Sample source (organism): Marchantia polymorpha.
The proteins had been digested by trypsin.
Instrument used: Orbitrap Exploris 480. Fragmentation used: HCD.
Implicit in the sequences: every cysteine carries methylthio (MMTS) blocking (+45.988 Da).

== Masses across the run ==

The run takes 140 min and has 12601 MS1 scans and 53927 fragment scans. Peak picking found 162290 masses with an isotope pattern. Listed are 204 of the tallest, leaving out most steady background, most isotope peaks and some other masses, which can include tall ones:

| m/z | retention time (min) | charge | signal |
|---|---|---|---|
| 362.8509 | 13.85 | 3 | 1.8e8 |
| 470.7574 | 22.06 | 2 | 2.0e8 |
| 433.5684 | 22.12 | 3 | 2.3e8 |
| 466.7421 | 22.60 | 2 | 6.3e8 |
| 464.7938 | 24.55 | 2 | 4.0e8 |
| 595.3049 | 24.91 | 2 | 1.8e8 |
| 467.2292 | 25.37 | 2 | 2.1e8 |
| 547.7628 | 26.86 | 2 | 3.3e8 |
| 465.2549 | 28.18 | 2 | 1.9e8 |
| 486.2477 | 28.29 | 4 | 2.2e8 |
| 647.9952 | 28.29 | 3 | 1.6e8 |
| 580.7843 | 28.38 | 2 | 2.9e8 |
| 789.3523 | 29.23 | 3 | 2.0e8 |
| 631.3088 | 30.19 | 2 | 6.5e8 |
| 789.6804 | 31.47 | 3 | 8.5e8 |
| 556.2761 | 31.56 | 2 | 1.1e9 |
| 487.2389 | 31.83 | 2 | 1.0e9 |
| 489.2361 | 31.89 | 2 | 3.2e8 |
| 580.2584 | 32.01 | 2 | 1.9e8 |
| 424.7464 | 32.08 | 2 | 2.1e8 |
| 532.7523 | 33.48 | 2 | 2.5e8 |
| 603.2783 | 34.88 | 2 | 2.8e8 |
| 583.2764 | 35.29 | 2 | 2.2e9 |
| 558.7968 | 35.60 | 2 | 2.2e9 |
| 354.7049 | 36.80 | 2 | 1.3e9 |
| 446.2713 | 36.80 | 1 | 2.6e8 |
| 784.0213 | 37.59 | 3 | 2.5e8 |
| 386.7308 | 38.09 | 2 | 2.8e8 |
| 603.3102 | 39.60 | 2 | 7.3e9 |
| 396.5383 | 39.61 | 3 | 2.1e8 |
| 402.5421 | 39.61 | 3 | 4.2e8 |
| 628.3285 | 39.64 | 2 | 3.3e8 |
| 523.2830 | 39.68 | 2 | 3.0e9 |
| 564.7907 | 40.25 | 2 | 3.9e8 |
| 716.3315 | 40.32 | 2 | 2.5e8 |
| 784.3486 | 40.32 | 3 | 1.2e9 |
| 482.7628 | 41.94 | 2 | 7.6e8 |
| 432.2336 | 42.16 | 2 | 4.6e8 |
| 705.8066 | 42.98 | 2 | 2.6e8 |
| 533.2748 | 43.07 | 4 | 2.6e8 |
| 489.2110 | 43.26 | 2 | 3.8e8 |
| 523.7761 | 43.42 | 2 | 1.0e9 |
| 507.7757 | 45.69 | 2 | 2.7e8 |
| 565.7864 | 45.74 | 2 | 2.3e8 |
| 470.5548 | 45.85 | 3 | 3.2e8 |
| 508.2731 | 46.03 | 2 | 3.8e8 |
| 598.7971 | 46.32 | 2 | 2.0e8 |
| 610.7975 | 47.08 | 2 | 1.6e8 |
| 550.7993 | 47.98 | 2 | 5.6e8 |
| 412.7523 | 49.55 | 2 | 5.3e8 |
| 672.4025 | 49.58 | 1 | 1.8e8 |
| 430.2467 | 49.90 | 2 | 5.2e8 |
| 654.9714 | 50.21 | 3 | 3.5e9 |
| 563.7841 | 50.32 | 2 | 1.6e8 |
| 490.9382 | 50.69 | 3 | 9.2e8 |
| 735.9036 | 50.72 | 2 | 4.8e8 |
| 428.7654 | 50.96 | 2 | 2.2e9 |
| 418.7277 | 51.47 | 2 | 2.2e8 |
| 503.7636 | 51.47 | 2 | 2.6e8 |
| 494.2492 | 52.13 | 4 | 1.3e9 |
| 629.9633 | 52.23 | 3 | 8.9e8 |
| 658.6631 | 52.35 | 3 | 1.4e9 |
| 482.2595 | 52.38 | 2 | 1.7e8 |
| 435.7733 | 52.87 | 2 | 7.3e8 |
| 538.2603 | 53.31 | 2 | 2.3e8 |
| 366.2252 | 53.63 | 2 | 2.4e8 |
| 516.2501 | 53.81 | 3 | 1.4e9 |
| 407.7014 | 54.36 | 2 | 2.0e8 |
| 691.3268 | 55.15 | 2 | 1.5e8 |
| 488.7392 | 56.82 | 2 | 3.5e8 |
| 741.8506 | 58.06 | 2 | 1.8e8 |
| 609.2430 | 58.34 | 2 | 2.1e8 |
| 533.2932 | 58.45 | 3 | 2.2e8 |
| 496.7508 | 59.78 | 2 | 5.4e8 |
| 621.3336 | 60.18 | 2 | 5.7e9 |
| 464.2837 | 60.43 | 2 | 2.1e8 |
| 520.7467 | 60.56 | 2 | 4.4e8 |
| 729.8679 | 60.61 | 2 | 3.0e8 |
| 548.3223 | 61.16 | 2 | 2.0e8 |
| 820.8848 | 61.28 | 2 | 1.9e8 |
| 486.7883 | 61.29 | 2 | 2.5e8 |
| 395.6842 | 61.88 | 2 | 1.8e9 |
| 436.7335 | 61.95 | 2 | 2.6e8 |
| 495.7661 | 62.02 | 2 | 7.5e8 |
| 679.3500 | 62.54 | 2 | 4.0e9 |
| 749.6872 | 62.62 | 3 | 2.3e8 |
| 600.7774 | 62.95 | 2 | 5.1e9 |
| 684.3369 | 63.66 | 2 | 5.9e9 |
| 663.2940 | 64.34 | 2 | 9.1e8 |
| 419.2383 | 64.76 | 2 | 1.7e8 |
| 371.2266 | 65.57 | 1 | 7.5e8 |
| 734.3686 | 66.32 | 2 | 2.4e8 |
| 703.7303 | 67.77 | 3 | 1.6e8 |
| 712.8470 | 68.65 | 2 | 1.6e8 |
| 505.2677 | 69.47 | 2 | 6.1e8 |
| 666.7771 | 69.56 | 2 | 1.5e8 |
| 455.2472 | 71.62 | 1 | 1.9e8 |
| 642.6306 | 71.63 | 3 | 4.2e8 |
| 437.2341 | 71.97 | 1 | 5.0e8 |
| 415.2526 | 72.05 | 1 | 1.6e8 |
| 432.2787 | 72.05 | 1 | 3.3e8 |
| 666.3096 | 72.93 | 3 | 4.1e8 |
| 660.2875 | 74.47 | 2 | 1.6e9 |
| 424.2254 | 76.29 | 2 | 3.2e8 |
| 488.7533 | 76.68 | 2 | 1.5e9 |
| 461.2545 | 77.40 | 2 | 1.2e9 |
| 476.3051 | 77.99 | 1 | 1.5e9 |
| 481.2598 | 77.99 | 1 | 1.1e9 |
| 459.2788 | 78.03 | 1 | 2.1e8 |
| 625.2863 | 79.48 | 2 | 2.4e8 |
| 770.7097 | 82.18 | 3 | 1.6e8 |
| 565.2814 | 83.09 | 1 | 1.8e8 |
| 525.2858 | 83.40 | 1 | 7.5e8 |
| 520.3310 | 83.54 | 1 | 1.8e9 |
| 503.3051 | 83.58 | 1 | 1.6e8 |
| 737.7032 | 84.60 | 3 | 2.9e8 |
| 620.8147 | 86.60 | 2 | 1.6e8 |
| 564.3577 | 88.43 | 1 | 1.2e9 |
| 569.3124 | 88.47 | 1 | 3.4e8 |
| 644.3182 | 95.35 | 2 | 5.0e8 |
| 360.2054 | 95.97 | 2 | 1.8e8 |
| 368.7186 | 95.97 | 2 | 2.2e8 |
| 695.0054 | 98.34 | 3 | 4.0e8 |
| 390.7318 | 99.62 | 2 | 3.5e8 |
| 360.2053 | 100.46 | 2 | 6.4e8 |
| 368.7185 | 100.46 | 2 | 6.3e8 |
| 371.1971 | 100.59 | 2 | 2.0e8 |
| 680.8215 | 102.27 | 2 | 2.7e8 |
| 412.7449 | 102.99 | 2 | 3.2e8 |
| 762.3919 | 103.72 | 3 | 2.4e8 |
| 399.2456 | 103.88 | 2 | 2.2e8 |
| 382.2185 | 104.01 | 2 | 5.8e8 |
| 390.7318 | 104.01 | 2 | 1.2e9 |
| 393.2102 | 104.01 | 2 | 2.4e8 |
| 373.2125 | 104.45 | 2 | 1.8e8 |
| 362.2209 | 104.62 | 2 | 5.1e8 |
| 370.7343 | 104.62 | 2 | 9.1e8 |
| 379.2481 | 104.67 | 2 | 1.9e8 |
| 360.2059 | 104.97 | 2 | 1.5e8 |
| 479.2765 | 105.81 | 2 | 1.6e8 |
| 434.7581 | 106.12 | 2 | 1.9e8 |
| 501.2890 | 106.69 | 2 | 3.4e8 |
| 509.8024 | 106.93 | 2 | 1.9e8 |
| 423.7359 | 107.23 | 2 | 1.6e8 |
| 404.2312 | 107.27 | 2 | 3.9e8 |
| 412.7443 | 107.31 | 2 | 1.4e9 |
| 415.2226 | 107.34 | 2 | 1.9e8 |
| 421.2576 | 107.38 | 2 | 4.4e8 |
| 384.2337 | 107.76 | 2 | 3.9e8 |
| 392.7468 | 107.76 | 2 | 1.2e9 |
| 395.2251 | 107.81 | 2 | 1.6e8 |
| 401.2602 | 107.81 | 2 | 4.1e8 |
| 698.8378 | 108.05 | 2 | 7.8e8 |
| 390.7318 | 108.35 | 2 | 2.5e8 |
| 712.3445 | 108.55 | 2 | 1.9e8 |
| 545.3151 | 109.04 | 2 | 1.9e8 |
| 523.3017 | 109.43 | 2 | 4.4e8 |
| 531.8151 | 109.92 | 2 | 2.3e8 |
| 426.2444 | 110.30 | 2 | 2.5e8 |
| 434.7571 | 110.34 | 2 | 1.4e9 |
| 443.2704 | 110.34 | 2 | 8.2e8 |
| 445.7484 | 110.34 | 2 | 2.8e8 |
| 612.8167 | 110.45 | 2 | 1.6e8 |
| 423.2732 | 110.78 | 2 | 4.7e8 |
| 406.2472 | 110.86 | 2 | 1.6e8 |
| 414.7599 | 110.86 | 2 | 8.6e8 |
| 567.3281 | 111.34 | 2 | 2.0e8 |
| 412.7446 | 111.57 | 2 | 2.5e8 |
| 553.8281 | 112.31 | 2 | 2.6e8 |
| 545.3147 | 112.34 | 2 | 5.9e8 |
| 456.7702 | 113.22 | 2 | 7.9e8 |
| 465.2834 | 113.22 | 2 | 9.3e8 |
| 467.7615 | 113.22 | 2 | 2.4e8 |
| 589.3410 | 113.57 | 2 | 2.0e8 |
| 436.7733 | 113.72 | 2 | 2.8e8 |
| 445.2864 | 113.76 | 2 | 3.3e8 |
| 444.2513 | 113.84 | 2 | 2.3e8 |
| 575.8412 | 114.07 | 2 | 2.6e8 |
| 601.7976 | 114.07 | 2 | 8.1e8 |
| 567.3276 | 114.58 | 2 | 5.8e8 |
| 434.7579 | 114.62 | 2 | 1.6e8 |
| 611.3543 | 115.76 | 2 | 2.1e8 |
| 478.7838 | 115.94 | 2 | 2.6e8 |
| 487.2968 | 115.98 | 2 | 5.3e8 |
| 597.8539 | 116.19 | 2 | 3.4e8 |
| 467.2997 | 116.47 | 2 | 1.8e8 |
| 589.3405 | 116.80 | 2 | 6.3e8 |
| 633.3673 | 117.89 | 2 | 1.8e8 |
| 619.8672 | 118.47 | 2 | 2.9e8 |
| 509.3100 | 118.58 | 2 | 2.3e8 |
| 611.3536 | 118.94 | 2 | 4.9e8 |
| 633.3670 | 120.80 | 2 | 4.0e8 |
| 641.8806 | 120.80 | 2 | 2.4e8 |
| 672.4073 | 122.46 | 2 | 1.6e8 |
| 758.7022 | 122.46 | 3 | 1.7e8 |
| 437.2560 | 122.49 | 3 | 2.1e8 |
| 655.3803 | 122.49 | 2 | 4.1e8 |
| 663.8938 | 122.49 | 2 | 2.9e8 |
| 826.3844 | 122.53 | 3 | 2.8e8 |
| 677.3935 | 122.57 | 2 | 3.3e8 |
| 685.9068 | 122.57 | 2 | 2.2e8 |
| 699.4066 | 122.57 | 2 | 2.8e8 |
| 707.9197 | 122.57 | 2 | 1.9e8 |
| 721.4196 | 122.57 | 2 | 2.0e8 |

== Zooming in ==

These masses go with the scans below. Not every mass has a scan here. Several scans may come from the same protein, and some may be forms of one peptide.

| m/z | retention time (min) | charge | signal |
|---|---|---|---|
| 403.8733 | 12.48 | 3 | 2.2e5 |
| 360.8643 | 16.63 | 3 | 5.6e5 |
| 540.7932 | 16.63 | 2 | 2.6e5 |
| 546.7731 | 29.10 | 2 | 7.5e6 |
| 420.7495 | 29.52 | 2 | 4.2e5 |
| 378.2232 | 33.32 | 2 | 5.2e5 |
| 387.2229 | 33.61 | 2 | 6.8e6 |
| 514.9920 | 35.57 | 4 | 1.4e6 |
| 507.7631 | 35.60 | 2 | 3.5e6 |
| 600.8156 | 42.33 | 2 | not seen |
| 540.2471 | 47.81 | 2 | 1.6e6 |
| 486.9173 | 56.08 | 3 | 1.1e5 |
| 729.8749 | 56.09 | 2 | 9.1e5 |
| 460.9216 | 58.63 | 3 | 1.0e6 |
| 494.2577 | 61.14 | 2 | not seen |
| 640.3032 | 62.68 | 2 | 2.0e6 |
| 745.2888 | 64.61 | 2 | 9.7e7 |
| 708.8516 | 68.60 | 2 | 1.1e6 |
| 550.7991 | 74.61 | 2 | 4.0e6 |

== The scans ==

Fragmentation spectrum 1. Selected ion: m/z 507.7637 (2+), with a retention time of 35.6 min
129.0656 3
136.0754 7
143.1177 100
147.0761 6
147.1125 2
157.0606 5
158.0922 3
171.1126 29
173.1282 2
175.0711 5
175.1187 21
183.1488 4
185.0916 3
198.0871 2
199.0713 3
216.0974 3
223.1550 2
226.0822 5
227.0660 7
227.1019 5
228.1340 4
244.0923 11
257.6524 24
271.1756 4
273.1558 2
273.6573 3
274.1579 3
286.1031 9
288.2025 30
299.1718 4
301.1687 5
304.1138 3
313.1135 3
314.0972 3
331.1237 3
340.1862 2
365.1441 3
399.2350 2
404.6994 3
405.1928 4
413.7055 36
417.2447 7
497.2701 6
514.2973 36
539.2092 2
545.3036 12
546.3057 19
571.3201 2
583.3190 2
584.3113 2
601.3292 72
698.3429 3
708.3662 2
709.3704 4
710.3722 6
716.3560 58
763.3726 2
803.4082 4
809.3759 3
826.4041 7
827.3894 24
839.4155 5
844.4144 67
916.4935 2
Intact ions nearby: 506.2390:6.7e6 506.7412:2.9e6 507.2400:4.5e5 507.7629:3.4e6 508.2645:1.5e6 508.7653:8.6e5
Proposed peptides:
  AVQDSPELR [confident]
Source protein: oligopeptidase A (AXG93_4079s1310, A0A176VT97)
Fragment matches:
m/z 143.1177: a2
m/z 601.3292: y5
m/z 844.4144: y7
m/z 716.3560: y6
m/z 514.2973: y4
m/z 413.7055: y7-H2O++
m/z 288.2025: y2
m/z 171.1126: b2
m/z 827.3894: y7-NH3
m/z 257.6524: y4++
m/z 175.1187: y1
m/z 244.0923: int QD
m/z 826.4041: y7-H2O
m/z 417.2447: y3
m/z 497.2701: y4-NH3
m/z 227.1019: int PE
m/z 301.1687: y5++
m/z 299.1718: b3
m/z 271.1756: a3
m/z 228.1340: int VQ
m/z 185.0916: int SP
m/z 313.1135: int QDS-H2O
m/z 698.3429: y6-H2O
m/z 331.1237: int QDS
m/z 216.0974: int QD-CO
m/z 158.0922: y1-NH3
m/z 399.2350: y3-H2O
m/z 340.1862: int PEL
m/z 583.3190: y5-H2O

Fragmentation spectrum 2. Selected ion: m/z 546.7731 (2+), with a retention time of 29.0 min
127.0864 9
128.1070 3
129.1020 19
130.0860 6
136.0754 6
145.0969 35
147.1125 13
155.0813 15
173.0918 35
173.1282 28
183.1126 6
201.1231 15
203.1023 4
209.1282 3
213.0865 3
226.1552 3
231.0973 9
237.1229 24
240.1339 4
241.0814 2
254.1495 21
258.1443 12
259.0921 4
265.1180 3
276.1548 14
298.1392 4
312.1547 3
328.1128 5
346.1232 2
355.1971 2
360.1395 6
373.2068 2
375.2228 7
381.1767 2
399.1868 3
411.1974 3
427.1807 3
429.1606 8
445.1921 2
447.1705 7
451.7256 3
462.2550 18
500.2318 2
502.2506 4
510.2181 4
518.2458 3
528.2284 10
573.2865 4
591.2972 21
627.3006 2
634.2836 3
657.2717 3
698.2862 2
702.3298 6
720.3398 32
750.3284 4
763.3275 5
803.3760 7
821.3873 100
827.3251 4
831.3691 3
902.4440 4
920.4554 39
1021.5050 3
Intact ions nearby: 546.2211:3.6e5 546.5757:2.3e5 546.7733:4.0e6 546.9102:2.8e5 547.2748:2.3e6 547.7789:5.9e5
Proposed peptides:
  ATVTEESVEK [confident]
Source protein: oligopeptidase A (AXG93_4079s1310, A0A176VT97)
Fragment matches:
m/z 821.3873: y7
m/z 920.4554: y8
m/z 145.0969: a2
m/z 173.0918: b2
m/z 720.3398: y6
m/z 173.1282: int TV-CO
m/z 591.2972: y5
m/z 254.1495: b3-H2O
m/z 129.1020: y1-H2O
m/z 462.2550: y4
m/z 201.1231: int TV
m/z 155.0813: b2-H2O
m/z 276.1548: y2
m/z 147.1125: y1
m/z 258.1443: y2-H2O
m/z 231.0973: int TE
m/z 375.2228: y3
m/z 803.3760: y7-H2O
m/z 447.1705: int TEES
m/z 130.0860: y1-NH3
m/z 360.1395: int TEE
m/z 702.3298: y6-H2O
m/z 183.1126: int TV-H2O
m/z 328.1128: int EES-H2O
m/z 902.4440: y8-H2O
m/z 203.1023: int TE-CO
m/z 502.2506: b5
m/z 259.0921: int EE
m/z 573.2865: y5-H2O
m/z 451.7256: y8-H2O++
m/z 1021.5050: y9
m/z 411.1974: y7++
m/z 213.0865: int TE-H2O
m/z 445.1921: int EESV
m/z 241.0814: int EE-H2O
m/z 346.1232: int EES
m/z 373.2068: b4
m/z 355.1971: b4-H2O

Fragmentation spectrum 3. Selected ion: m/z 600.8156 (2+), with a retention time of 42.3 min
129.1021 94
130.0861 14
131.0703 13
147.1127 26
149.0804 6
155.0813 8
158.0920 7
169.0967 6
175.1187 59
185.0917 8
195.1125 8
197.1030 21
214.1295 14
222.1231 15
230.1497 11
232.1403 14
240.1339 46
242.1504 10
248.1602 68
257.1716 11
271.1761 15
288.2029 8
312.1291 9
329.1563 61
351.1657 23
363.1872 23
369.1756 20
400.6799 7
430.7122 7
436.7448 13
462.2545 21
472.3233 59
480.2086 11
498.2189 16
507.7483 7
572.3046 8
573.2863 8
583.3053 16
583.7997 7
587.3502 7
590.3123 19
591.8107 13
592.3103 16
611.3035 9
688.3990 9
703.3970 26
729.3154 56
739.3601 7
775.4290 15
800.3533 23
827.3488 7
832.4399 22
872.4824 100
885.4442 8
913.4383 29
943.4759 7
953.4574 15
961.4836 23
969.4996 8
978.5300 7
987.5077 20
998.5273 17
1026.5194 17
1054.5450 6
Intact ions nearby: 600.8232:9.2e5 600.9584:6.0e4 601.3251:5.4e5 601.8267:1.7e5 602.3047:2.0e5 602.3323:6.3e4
Proposed peptides:
  GRDPSTDALLR [probable]
Source protein: oligopeptidase A (AXG93_4079s1310, A0A176VT97)
Fragment matches:
m/z 872.4824: y8
m/z 329.1563: b3
m/z 472.3233: y4
m/z 175.1187: y1
m/z 729.3154: b7
m/z 913.4383: b9
m/z 800.3533: b8
m/z 197.1030: b2-NH3
m/z 987.5077: y9
m/z 998.5273: a10
m/z 1026.5194: b10
m/z 592.3103: p-NH3++
m/z 271.1761: y2-NH3
m/z 775.4290: y7
m/z 214.1295: b2
m/z 436.7448: y8++
m/z 591.8107: p-H2O++
m/z 688.3990: y6
m/z 312.1291: b3-NH3
m/z 969.4996: y9-H2O
m/z 288.2029: y2
m/z 572.3046: y10++
m/z 185.0917: int PS
m/z 885.4442: a9
m/z 158.0920: y1-NH3
m/z 587.3502: y5
m/z 400.6799: b8++

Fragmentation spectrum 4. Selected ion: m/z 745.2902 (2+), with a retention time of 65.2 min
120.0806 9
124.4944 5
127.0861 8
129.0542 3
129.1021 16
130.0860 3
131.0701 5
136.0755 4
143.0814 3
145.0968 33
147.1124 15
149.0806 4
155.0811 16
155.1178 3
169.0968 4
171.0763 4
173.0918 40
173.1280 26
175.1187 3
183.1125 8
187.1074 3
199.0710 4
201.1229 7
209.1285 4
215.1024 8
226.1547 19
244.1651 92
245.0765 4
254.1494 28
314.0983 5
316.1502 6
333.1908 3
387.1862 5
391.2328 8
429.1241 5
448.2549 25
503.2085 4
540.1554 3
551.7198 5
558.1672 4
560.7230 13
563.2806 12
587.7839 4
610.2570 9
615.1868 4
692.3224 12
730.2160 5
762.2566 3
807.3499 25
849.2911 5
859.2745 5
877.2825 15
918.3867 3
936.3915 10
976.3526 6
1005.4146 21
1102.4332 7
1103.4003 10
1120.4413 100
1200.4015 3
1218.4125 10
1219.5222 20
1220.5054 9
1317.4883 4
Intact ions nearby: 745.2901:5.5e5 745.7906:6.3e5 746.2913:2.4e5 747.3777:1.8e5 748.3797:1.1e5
Proposed peptides: no reliable match

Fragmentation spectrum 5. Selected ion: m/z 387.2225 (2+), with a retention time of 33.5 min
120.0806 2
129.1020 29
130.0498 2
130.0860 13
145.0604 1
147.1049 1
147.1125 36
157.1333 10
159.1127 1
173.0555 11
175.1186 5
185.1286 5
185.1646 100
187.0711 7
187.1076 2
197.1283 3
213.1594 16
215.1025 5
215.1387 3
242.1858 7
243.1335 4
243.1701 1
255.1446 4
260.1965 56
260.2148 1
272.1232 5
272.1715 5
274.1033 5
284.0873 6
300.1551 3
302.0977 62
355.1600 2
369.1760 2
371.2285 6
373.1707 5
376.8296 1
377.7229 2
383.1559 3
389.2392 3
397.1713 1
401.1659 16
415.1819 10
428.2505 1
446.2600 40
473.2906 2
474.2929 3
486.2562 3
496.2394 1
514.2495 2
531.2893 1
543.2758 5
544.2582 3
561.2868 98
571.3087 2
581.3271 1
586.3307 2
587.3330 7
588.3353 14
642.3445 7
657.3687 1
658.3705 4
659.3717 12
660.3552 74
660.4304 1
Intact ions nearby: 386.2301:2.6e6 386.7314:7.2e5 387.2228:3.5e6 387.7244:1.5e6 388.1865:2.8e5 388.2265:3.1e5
Proposed peptides:
  IVDGELK [probable]
  LVDGELK [unlikely]
Leucine and isoleucine cannot be told apart here.
Source protein: oligopeptidase A (AXG93_4079s1310, A0A176VT97)
Fragment matches (first sequence):
m/z 185.1646: a2
m/z 561.2868: y5
m/z 660.3552: y6
m/z 302.0977: int DGE
m/z 260.1965: y2
m/z 446.2600: y4
m/z 147.1125: y1
m/z 129.1020: y1-H2O
m/z 213.1594: b2
m/z 401.1659: int VDGE
m/z 130.0860: y1-NH3
m/z 173.0555: int DG
m/z 415.1819: int DGEL
m/z 242.1858: y2-H2O
m/z 642.3445: y6-H2O
m/z 187.0711: int GE
m/z 284.0873: int DGE-H2O
m/z 371.2285: y3-H2O
m/z 272.1232: int VDG
m/z 215.1025: int VD
m/z 543.2758: y5-H2O
m/z 243.1335: int EL
m/z 300.1551: int GEL
m/z 486.2562: a5
m/z 389.2392: y3
m/z 544.2582: y5-NH3
m/z 215.1387: int EL-CO
m/z 514.2495: b5
m/z 187.1076: int VD-CO
m/z 496.2394: b5-H2O
m/z 243.1701: y2-NH3
m/z 145.0604: int DG-CO
m/z 428.2505: y4-H2O

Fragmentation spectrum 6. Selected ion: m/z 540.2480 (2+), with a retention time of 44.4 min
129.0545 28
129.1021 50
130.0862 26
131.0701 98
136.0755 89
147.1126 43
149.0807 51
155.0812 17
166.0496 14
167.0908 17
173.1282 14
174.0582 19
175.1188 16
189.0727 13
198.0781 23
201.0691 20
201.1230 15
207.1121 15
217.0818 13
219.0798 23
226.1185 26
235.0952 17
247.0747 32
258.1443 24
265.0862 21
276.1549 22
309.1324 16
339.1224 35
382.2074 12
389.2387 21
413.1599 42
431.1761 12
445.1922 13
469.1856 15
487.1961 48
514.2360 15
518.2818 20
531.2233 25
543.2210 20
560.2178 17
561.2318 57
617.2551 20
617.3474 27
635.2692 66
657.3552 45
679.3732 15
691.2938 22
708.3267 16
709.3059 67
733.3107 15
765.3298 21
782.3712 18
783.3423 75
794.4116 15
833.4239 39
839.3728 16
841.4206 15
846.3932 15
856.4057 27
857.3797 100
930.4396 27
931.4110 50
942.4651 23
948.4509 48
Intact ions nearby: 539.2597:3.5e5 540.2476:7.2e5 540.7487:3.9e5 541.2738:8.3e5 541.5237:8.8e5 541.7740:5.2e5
Proposed peptides:
  MDSEVEIEK [confident]
Source protein: Uncharacterized protein (AXG93_4620s1940, A0A176VX34)
Fragment matches:
m/z 129.1021: y1-H2O
m/z 948.4509: y8
m/z 147.1126: y1
m/z 833.4239: y7
m/z 247.0747: b2
m/z 617.3474: y5
m/z 930.4396: y8-H2O
m/z 130.0862: y1-NH3
m/z 258.1443: y2-H2O
m/z 219.0798: a2
m/z 276.1549: y2
m/z 389.2387: y3
m/z 518.2818: y4
m/z 445.1922: int SEVE
m/z 431.1761: int DSEV

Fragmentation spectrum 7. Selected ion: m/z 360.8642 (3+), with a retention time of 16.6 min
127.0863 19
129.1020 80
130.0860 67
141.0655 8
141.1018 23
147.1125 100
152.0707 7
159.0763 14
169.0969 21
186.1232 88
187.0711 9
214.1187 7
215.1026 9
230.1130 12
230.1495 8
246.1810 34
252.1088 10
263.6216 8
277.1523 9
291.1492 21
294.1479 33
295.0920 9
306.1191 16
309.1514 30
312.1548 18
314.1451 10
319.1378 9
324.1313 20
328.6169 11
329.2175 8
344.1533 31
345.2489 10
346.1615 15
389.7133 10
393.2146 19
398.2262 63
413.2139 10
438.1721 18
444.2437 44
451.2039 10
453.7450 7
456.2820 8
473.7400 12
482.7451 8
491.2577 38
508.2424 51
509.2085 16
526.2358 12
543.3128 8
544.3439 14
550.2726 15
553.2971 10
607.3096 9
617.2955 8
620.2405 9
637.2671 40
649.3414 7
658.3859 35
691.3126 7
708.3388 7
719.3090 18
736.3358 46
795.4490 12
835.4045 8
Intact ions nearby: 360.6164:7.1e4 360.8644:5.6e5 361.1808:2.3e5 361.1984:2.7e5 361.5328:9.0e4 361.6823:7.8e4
Proposed peptides:
  VGEHNAQVVK [confident]
Source protein: Uncharacterized protein (AXG93_4620s1940, A0A176VX34)
Fragment matches:
m/z 147.1125: y1
m/z 129.1020: a2
m/z 130.0860: y1-NH3
m/z 398.2262: y7++
m/z 736.3358: b7
m/z 491.2577: y9++
m/z 658.3859: y6
m/z 246.1810: y2
m/z 324.1313: int GEH
m/z 719.3090: b7-NH3
m/z 438.1721: int GEHN
m/z 306.1191: int GEH-H2O
m/z 544.3439: y5
m/z 159.0763: int GE-CO
m/z 795.4490: y7
m/z 451.2039: int HNAQ
m/z 252.1088: int HN
m/z 413.2139: int NAQV
m/z 314.1451: int NAQ
m/z 345.2489: y3
m/z 389.7133: y7-NH3++
m/z 187.0711: int GE
m/z 456.2820: y4-NH3
m/z 835.4045: b8
m/z 482.7451: y9-NH3++
m/z 708.3388: a7
m/z 453.7450: y8-H2O++

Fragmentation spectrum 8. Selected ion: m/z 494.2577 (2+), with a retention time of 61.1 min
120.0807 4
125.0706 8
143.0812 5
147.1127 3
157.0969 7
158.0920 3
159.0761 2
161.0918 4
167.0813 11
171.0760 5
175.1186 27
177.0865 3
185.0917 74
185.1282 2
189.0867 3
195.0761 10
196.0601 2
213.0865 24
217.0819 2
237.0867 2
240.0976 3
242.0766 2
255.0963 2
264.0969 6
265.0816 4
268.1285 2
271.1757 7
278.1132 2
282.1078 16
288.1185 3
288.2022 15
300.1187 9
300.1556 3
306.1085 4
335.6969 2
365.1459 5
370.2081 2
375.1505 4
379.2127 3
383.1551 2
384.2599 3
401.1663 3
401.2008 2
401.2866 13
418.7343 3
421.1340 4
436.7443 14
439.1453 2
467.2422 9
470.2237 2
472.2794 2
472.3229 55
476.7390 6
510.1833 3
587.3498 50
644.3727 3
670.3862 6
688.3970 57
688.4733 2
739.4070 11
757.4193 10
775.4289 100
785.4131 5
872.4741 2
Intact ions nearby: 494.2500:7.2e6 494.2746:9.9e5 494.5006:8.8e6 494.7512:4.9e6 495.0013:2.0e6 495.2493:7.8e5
Against scan 3, this peptide measures about 213.12 Da lighter. Shared peaks include scan 3's y1, y2, y4, y5, y6, y7, y8 and y8++.
Proposed peptides:
  DPSTDALLR [confident]
Source protein: oligopeptidase A (AXG93_4079s1310, A0A176VT97)
Fragment matches:
m/z 775.4289: y7
m/z 185.0917: a2
m/z 688.3970: y6
m/z 472.3229: y4
m/z 587.3498: y5
m/z 175.1186: y1
m/z 213.0865: b2
m/z 282.1078: b3-H2O
m/z 288.2022: y2
m/z 436.7443: y8++
m/z 401.2866: y3
m/z 195.0761: b2-H2O
m/z 757.4193: y7-H2O
m/z 300.1187: b3
m/z 271.1757: y2-NH3
m/z 670.3862: y6-H2O
m/z 171.0760: int ST-H2O
m/z 375.1505: int STDA
m/z 161.0918: int ST-CO
m/z 300.1556: int DAL
m/z 288.1185: int TDA
m/z 384.2599: y3-NH3
m/z 379.2127: y7-H2O++
m/z 158.0920: y1-NH3
m/z 189.0867: int ST
m/z 401.1663: b4
m/z 217.0819: int TD
m/z 401.2008: int TDAL
m/z 872.4741: y8
m/z 383.1551: b4-H2O
m/z 335.6969: y6-H2O++
m/z 185.1282: int AL

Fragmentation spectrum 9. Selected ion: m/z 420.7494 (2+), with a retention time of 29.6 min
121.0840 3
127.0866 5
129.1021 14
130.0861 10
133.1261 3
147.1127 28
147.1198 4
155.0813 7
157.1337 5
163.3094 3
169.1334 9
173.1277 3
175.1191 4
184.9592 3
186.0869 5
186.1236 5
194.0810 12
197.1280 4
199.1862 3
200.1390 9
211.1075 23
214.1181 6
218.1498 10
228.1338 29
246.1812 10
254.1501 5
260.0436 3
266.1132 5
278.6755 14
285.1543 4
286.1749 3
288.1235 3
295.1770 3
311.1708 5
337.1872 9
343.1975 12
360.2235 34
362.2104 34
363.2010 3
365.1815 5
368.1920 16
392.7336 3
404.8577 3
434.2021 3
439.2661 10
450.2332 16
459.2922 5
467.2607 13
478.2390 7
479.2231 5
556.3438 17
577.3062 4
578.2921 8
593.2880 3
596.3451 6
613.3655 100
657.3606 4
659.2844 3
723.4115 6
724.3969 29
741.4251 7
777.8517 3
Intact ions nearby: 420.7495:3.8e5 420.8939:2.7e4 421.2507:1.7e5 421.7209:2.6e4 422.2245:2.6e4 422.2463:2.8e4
Proposed peptides:
  VQGPVNVK [confident]
Source protein: RRM domain-containing protein (AXG93_406s1690, A0A176VD18)
Fragment matches:
m/z 613.3655: y6
m/z 360.2235: y3
m/z 724.3969: y7-NH3
m/z 228.1338: b2
m/z 147.1127: y1
m/z 211.1075: b2-NH3
m/z 556.3438: y5
m/z 368.1920: int GPVN
m/z 129.1021: y1-H2O
m/z 278.6755: y5++
m/z 343.1975: y3-NH3
m/z 246.1812: y2
m/z 130.0861: y1-NH3
m/z 169.1334: int PV-CO
m/z 200.1390: a2
m/z 578.2921: b6-NH3
m/z 741.4251: y7
m/z 155.0813: int GP
m/z 214.1181: int VN
m/z 596.3451: y6-NH3
m/z 459.2922: y4
m/z 365.1815: b4-NH3
m/z 311.1708: int PVN
m/z 254.1501: int GPV
m/z 186.1236: int VN-CO
m/z 186.0869: int QG
m/z 127.0866: int GP-CO
m/z 285.1543: b3
m/z 577.3062: b6-H2O
m/z 197.1280: int PV

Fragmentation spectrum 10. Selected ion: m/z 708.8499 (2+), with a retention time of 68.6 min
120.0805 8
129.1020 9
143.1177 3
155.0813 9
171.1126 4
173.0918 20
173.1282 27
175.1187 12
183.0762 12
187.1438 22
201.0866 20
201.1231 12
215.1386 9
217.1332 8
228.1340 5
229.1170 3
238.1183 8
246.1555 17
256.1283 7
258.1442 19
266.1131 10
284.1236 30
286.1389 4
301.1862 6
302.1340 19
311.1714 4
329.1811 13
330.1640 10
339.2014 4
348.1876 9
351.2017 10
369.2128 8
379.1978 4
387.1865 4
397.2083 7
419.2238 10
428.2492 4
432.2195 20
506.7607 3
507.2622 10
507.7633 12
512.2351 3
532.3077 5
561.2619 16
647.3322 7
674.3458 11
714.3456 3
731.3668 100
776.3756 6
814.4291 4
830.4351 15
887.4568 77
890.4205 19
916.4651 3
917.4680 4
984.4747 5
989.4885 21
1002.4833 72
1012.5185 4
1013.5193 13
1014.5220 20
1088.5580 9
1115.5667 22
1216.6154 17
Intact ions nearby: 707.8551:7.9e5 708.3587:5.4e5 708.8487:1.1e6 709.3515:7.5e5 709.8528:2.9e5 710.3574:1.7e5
Proposed peptides:
  EATLN(deam)GVGLEGEAR [confident]
Source protein: oligopeptidase A (AXG93_4079s1310, A0A176VT97)
Fragment matches:
m/z 731.3668: y7
m/z 887.4568: y9
m/z 1002.4833: y10
m/z 284.1236: b3-H2O
m/z 1115.5667: y11
m/z 187.1438: int TL-CO
m/z 432.2195: y4
m/z 173.0918: a2
m/z 201.0866: b2
m/z 302.1340: b3
m/z 1216.6154: y12
m/z 246.1555: y2
m/z 561.2619: y5
m/z 830.4351: y8
m/z 175.1187: y1
m/z 201.1231: int LN(deam)-CO
m/z 183.0762: b2-H2O
m/z 674.3458: y6
m/z 330.1640: int TLN(deam)
m/z 215.1386: int TL
m/z 397.2083: b4-H2O
m/z 984.4747: y10-H2O
m/z 286.1389: int LN(deam)G
m/z 171.1126: int GL
m/z 387.1865: int TLN(deam)G
m/z 512.2351: b5-H2O
m/z 714.3456: y7-NH3
m/z 143.1177: int GL-CO
m/z 229.1170: int LN(deam)

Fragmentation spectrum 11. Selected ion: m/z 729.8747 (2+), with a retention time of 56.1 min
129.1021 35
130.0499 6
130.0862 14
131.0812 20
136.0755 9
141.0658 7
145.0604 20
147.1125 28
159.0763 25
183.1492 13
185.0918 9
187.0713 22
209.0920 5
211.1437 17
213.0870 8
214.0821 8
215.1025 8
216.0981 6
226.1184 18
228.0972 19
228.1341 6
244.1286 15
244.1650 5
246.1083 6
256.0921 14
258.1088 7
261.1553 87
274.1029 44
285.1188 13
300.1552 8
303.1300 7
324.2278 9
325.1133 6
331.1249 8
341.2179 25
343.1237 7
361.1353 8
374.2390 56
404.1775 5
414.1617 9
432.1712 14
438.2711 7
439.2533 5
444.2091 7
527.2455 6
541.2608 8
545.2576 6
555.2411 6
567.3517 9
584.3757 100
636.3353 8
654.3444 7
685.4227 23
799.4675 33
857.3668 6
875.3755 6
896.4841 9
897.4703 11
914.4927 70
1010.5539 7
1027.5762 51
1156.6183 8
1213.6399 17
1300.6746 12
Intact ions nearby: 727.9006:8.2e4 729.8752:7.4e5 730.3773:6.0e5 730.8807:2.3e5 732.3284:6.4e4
Proposed peptides:
  ASSGELDNTPIINK [confident]
Source protein: oligopeptidase A (AXG93_4079s1310, A0A176VT97)
Fragment matches:
m/z 584.3757: y5
m/z 261.1553: y2
m/z 914.4927: y8
m/z 374.2390: y3
m/z 1027.5762: y9
m/z 274.1029: int SGE
m/z 129.1021: y1-H2O
m/z 799.4675: y7
m/z 147.1125: y1
m/z 341.2179: int IIN
m/z 159.0763: b2
m/z 685.4227: y6
m/z 187.0713: int GE
m/z 145.0604: int SG
m/z 131.0812: a2
m/z 228.0972: b3-H2O
m/z 1213.6399: y11
m/z 211.1437: int PI
m/z 244.1286: y2-NH3
m/z 432.1712: b5
m/z 256.0921: int SGE-H2O
m/z 130.0862: y1-NH3
m/z 285.1188: b4-H2O
m/z 183.1492: int PI-CO
m/z 1300.6746: y12
m/z 897.4703: y8-NH3
m/z 414.1617: b5-H2O
m/z 567.3517: y5-NH3
m/z 896.4841: y8-H2O
m/z 324.2278: int PII
m/z 1156.6183: y10
m/z 331.1249: int DNT
m/z 300.1552: int GEL
m/z 361.1353: int SSGE
m/z 1010.5539: y9-NH3
m/z 141.0658: b2-H2O
m/z 438.2711: int PIIN
m/z 303.1300: b4
m/z 444.2091: int LDNT
m/z 857.3668: b9-H2O
m/z 216.0981: int NT
m/z 875.3755: b9
m/z 527.2455: b6-H2O
m/z 246.1083: b3
m/z 228.1341: int IN
m/z 545.2576: b6
m/z 404.1775: a5

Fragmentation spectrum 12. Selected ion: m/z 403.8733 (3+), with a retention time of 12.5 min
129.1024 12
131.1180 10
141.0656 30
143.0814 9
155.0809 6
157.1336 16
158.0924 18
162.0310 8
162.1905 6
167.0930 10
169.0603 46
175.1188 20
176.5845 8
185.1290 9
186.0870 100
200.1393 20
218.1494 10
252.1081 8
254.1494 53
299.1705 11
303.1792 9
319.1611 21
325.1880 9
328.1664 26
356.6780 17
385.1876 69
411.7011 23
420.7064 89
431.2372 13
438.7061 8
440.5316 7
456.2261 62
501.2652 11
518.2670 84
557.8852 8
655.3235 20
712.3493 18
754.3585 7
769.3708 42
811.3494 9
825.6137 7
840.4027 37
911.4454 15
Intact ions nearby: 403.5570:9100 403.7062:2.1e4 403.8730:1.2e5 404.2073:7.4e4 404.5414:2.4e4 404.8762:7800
Proposed peptides:
  ANIAAGGHSQQR [confident]
Source protein: Cdc23 domain-containing protein (Mp_3g23310, A0AAF6B3X3)
Fragment matches:
m/z 186.0870: b2
m/z 420.7064: y8++
m/z 518.2670: y4
m/z 385.1876: y7++
m/z 456.2261: y9++
m/z 169.0603: b2-NH3
m/z 769.3708: y7
m/z 840.4027: y8
m/z 328.1664: y5++
m/z 411.7011: y8-H2O++
m/z 319.1611: y5-H2O++
m/z 175.1188: y1
m/z 655.3235: y5
m/z 712.3493: y6
m/z 158.0924: a2
m/z 356.6780: y6++
m/z 157.1336: int IA-CO
m/z 911.4454: y9
m/z 431.2372: y3
m/z 299.1705: b3
m/z 143.0814: int AA
m/z 185.1290: int IA
m/z 303.1792: y2
m/z 252.1081: int GGH

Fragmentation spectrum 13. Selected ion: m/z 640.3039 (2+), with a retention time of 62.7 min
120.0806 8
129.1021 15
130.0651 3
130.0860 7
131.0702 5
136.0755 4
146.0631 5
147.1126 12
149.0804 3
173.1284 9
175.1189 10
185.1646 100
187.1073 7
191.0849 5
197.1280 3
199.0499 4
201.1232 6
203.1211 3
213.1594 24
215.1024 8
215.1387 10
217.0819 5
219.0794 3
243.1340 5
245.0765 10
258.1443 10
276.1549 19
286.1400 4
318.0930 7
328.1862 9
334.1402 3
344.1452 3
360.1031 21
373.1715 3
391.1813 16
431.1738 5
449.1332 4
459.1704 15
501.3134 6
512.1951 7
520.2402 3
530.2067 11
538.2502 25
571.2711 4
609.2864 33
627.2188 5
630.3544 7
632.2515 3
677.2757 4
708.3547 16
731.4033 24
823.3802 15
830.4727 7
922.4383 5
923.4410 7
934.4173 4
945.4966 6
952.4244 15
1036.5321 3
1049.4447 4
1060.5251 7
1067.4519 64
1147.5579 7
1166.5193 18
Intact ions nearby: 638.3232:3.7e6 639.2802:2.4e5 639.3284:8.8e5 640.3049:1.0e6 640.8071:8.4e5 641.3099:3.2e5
Proposed peptides:
  IVDEDVAFDEK [confident]
Source protein: RRM domain-containing protein (AXG93_406s1690, A0A176VD18)
Fragment matches:
m/z 185.1646: a2
m/z 1067.4519: y9
m/z 609.2864: y5
m/z 538.2502: y4
m/z 213.1594: b2
m/z 360.1031: int DED
m/z 276.1549: y2
m/z 1166.5193: y10
m/z 391.1813: y3
m/z 708.3547: y6
m/z 129.1021: y1-H2O
m/z 459.1704: int VDED
m/z 823.3802: y7
m/z 952.4244: y8
m/z 147.1126: y1
m/z 258.1443: y2-H2O
m/z 245.0765: int DE
m/z 328.1862: b3
m/z 215.1024: int VD
m/z 120.0806: imm(F)
m/z 130.0860: y1-NH3
m/z 187.1073: int VD-CO
m/z 217.0819: int DE-CO
m/z 286.1400: int DVA
m/z 934.4173: y8-H2O
m/z 1049.4447: y9-H2O
m/z 334.1402: int AFD
m/z 344.1452: int VDE
m/z 373.1715: y3-H2O
m/z 520.2402: y4-H2O

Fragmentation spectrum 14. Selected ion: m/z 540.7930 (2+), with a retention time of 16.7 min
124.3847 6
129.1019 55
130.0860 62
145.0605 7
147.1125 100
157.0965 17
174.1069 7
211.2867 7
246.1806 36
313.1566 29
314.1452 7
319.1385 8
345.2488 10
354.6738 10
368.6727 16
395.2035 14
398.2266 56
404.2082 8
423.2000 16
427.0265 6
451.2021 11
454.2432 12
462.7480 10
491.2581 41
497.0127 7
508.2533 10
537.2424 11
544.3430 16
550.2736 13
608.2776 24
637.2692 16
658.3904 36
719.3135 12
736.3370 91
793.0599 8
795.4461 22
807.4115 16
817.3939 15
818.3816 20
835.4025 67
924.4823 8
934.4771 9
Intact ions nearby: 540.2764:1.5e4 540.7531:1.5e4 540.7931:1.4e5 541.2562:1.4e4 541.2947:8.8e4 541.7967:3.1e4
The same neutral mass as scan 7, in a different charge state and at about the same time. Recurring here: that scan's y1, y2, y3, y5, y6, y7, y7++ and y9++.
Proposed peptides:
  VGEHNAQVVK [confident]
Source protein: Uncharacterized protein (AXG93_4620s1940, A0A176VX34)
Fragment matches:
m/z 147.1125: y1
m/z 736.3370: b7
m/z 835.4025: b8
m/z 130.0860: y1-NH3
m/z 398.2266: y7++
m/z 129.1019: a2
m/z 491.2581: y9++
m/z 246.1806: y2
m/z 658.3904: y6
m/z 608.2776: b6
m/z 795.4461: y7
m/z 818.3816: b8-NH3
m/z 157.0965: b2
m/z 368.6727: b7++
m/z 807.4115: a8
m/z 423.2000: b4
m/z 544.3430: y5
m/z 817.3939: b8-H2O
m/z 395.2035: a4
m/z 719.3135: b7-NH3
m/z 537.2424: b5
m/z 451.2021: int HNAQ
m/z 345.2488: y3
m/z 462.7480: y8++
m/z 934.4771: b9
m/z 924.4823: y8
m/z 314.1452: int NAQ

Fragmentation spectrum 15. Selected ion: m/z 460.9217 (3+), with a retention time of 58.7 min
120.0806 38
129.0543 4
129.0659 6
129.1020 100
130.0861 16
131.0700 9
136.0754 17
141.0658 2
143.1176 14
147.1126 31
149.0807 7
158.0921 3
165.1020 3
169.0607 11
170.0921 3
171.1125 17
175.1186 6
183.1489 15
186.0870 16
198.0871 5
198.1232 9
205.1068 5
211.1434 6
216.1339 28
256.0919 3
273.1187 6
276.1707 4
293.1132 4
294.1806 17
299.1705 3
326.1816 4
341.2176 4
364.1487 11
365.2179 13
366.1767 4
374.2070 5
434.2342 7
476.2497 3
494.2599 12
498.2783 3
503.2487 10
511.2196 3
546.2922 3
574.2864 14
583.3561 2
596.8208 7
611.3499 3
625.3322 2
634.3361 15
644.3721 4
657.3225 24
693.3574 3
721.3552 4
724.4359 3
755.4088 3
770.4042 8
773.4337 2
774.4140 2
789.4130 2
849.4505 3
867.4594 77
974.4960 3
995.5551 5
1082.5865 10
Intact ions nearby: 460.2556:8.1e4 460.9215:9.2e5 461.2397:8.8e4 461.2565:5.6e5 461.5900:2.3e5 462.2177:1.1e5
Proposed peptides:
  LGQSKPIYEAFK [confident]
Source protein: oligopeptidase A (AXG93_4079s1310, A0A176VT97)
Fragment matches:
m/z 129.1020: y1-H2O
m/z 867.4594: y7
m/z 120.0806: imm(F)
m/z 147.1126: y1
m/z 216.1339: int SK
m/z 657.3225: y5
m/z 136.0754: imm(Y)
m/z 294.1806: y2
m/z 171.1125: b2
m/z 186.0870: int GQ
m/z 130.0861: y1-NH3
m/z 634.3361: y11++
m/z 183.1489: int PI-CO
m/z 574.2864: int PIYEA
m/z 143.1176: a2
m/z 365.2179: y3
m/z 494.2599: y4
m/z 364.1487: int YEA
m/z 503.2487: int PIYE
m/z 1082.5865: y9
m/z 198.1232: int SK-H2O
m/z 770.4042: y6
m/z 434.2342: y7++
m/z 596.8208: y10-H2O++
m/z 273.1187: int GQS
m/z 211.1434: int PI
m/z 995.5551: y8
m/z 374.2070: int PIY
m/z 293.1132: int YE
m/z 721.3552: int PIYEAF
m/z 276.1707: y2-H2O
m/z 476.2497: y4-H2O
m/z 498.2783: y8++
m/z 849.4505: y7-H2O
m/z 511.2196: int YEAF
m/z 611.3499: b6
m/z 299.1705: b3
m/z 158.0921: int GQ-CO
m/z 724.4359: b7
m/z 625.3322: y11-H2O++
m/z 583.3561: a6

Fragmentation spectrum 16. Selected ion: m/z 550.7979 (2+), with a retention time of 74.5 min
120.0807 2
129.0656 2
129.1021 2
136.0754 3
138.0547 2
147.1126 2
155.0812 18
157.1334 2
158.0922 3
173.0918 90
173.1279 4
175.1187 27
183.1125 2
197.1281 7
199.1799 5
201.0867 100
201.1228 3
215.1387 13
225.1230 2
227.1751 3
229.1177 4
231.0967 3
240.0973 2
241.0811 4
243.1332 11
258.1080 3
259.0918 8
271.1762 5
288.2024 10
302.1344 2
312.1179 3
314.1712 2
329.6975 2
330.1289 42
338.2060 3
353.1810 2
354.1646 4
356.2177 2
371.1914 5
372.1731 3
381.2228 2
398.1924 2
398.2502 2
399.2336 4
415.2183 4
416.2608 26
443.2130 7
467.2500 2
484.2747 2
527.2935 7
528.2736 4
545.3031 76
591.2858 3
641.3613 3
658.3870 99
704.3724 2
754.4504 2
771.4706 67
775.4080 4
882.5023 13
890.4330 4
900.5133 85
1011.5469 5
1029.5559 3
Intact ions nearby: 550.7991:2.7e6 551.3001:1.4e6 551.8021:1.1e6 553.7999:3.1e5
Proposed peptides:
  AEELLEQLR [confident]
Source protein: oligopeptidase A (AXG93_4079s1310, A0A176VT97)
Fragment matches:
m/z 201.0867: b2
m/z 658.3870: y5
m/z 173.0918: a2
m/z 900.5133: y7
m/z 545.3031: y4
m/z 771.4706: y6
m/z 330.1289: b3
m/z 175.1187: y1
m/z 416.2608: y3
m/z 215.1387: int EL-CO
m/z 882.5023: y7-H2O
m/z 243.1332: int EL
m/z 288.2024: y2
m/z 259.0918: int EE
m/z 443.2130: b4
m/z 527.2935: y4-H2O
m/z 1011.5469: y8-H2O
m/z 199.1799: int LL-CO
m/z 271.1762: y2-NH3
m/z 371.1914: int LEQ
m/z 241.0811: int EE-H2O
m/z 399.2336: y3-NH3
m/z 528.2736: y4-NH3
m/z 415.2183: a4
m/z 354.1646: int EEL-H2O
m/z 158.0922: y1-NH3
m/z 641.3613: y5-NH3
m/z 338.2060: int ELL-H2O
m/z 231.0967: int EE-CO
m/z 372.1731: int EEL
m/z 258.1080: int EQ
m/z 312.1179: b3-H2O
m/z 1029.5559: y8
m/z 227.1751: int LL
m/z 225.1230: int EL-H2O
m/z 754.4504: y6-NH3
m/z 484.2747: int LLEQ
m/z 356.2177: int ELL
m/z 302.1344: a3
m/z 398.2502: y3-H2O
m/z 353.1810: int LEQ-H2O
m/z 240.0973: int EQ-H2O
m/z 329.6975: y5++

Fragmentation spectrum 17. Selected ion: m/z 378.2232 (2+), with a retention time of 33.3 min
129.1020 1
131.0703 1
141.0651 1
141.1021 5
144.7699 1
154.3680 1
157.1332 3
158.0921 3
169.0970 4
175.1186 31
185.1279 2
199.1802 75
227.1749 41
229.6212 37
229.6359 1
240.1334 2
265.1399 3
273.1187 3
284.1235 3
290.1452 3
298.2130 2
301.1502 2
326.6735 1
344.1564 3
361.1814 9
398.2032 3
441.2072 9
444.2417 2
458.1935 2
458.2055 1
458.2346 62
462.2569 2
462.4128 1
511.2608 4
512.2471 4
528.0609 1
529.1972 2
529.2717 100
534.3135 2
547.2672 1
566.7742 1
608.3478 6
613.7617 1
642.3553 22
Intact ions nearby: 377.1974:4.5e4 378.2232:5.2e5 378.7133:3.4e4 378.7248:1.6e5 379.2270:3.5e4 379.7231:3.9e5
Proposed peptides:
  LLAPADR [confident]
Source protein: oligopeptidase A (AXG93_4079s1310, A0A176VT97)
Fragment matches:
m/z 529.2717: y5
m/z 199.1802: a2
m/z 458.2346: y4
m/z 227.1749: b2
m/z 229.6212: y4++
m/z 175.1186: y1
m/z 642.3553: y6
m/z 441.2072: y4-NH3
m/z 361.1814: y3
m/z 141.1021: int AP-CO
m/z 512.2471: y5-NH3
m/z 169.0970: int AP
m/z 511.2608: y5-H2O
m/z 158.0921: y1-NH3
m/z 265.1399: y5++
m/z 273.1187: y2-NH3
m/z 344.1564: y3-NH3
m/z 284.1235: int PAD
m/z 290.1452: y2
m/z 157.1332: int LA-CO
m/z 240.1334: int APA
m/z 298.2130: b3
m/z 185.1279: int LA

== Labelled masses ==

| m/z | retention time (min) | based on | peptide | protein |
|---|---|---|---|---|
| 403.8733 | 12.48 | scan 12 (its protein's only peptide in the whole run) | ANIAAGGHSQQR | Cdc23 domain-containing protein (A0AAF6B3X3) (rests on one peptide) |
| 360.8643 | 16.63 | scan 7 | VGEHNAQVVK | Uncharacterized protein (A0A176VX34) |
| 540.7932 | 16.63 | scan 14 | VGEHNAQVVK | Uncharacterized protein (A0A176VX34) |
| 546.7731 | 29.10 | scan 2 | ATVTEESVEK | oligopeptidase A (A0A176VT97) |
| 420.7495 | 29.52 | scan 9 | VQGPVNVK | RRM domain-containing protein (A0A176VD18) |
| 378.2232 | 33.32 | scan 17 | LLAPADR | oligopeptidase A (A0A176VT97) |
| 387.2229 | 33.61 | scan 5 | IVDGELK | oligopeptidase A (A0A176VT97) |
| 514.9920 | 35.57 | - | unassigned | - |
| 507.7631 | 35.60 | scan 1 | AVQDSPELR | oligopeptidase A (A0A176VT97) |
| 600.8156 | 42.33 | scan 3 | GRDPSTDALLR | oligopeptidase A (A0A176VT97) |
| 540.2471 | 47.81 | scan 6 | MDSEVEIEK | Uncharacterized protein (A0A176VX34) |
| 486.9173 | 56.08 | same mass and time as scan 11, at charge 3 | ASSGELDNTPIINK | oligopeptidase A (A0A176VT97) |
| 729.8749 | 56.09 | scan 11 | ASSGELDNTPIINK | oligopeptidase A (A0A176VT97) |
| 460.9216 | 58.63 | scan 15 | LGQSKPIYEAFK | oligopeptidase A (A0A176VT97) |
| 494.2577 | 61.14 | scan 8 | DPSTDALLR | oligopeptidase A (A0A176VT97) |
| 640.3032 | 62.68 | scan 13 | IVDEDVAFDEK | RRM domain-containing protein (A0A176VD18) |
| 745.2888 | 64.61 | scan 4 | unassigned | - |
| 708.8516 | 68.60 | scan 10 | EATLN(deam)GVGLEGEAR | oligopeptidase A (A0A176VT97) |
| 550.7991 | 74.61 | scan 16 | AEELLEQLR | oligopeptidase A (A0A176VT97) |

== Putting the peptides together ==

- Scans 1, 2, 3, 5, 8, 10, 11, 15, 16 and 17: 10 peptides of oligopeptidase A (AXG93_4079s1310, A0A176VT97). These scans cover residues 126-135, 199-207, 224-235, 253-273, 374-387, 419-427, 561-567 and 800-810 of its 820 residues.
- Scans 6, 7 and 14: 2 peptides of Uncharacterized protein (AXG93_4620s1940, A0A176VX34). These scans cover residues 408-416 and 578-587 of its 1308 residues.
- Scans 9 and 13: 2 peptides of RRM domain-containing protein (AXG93_406s1690, A0A176VD18). These scans cover residues 880-890 and 1269-1276 of its 2134 residues.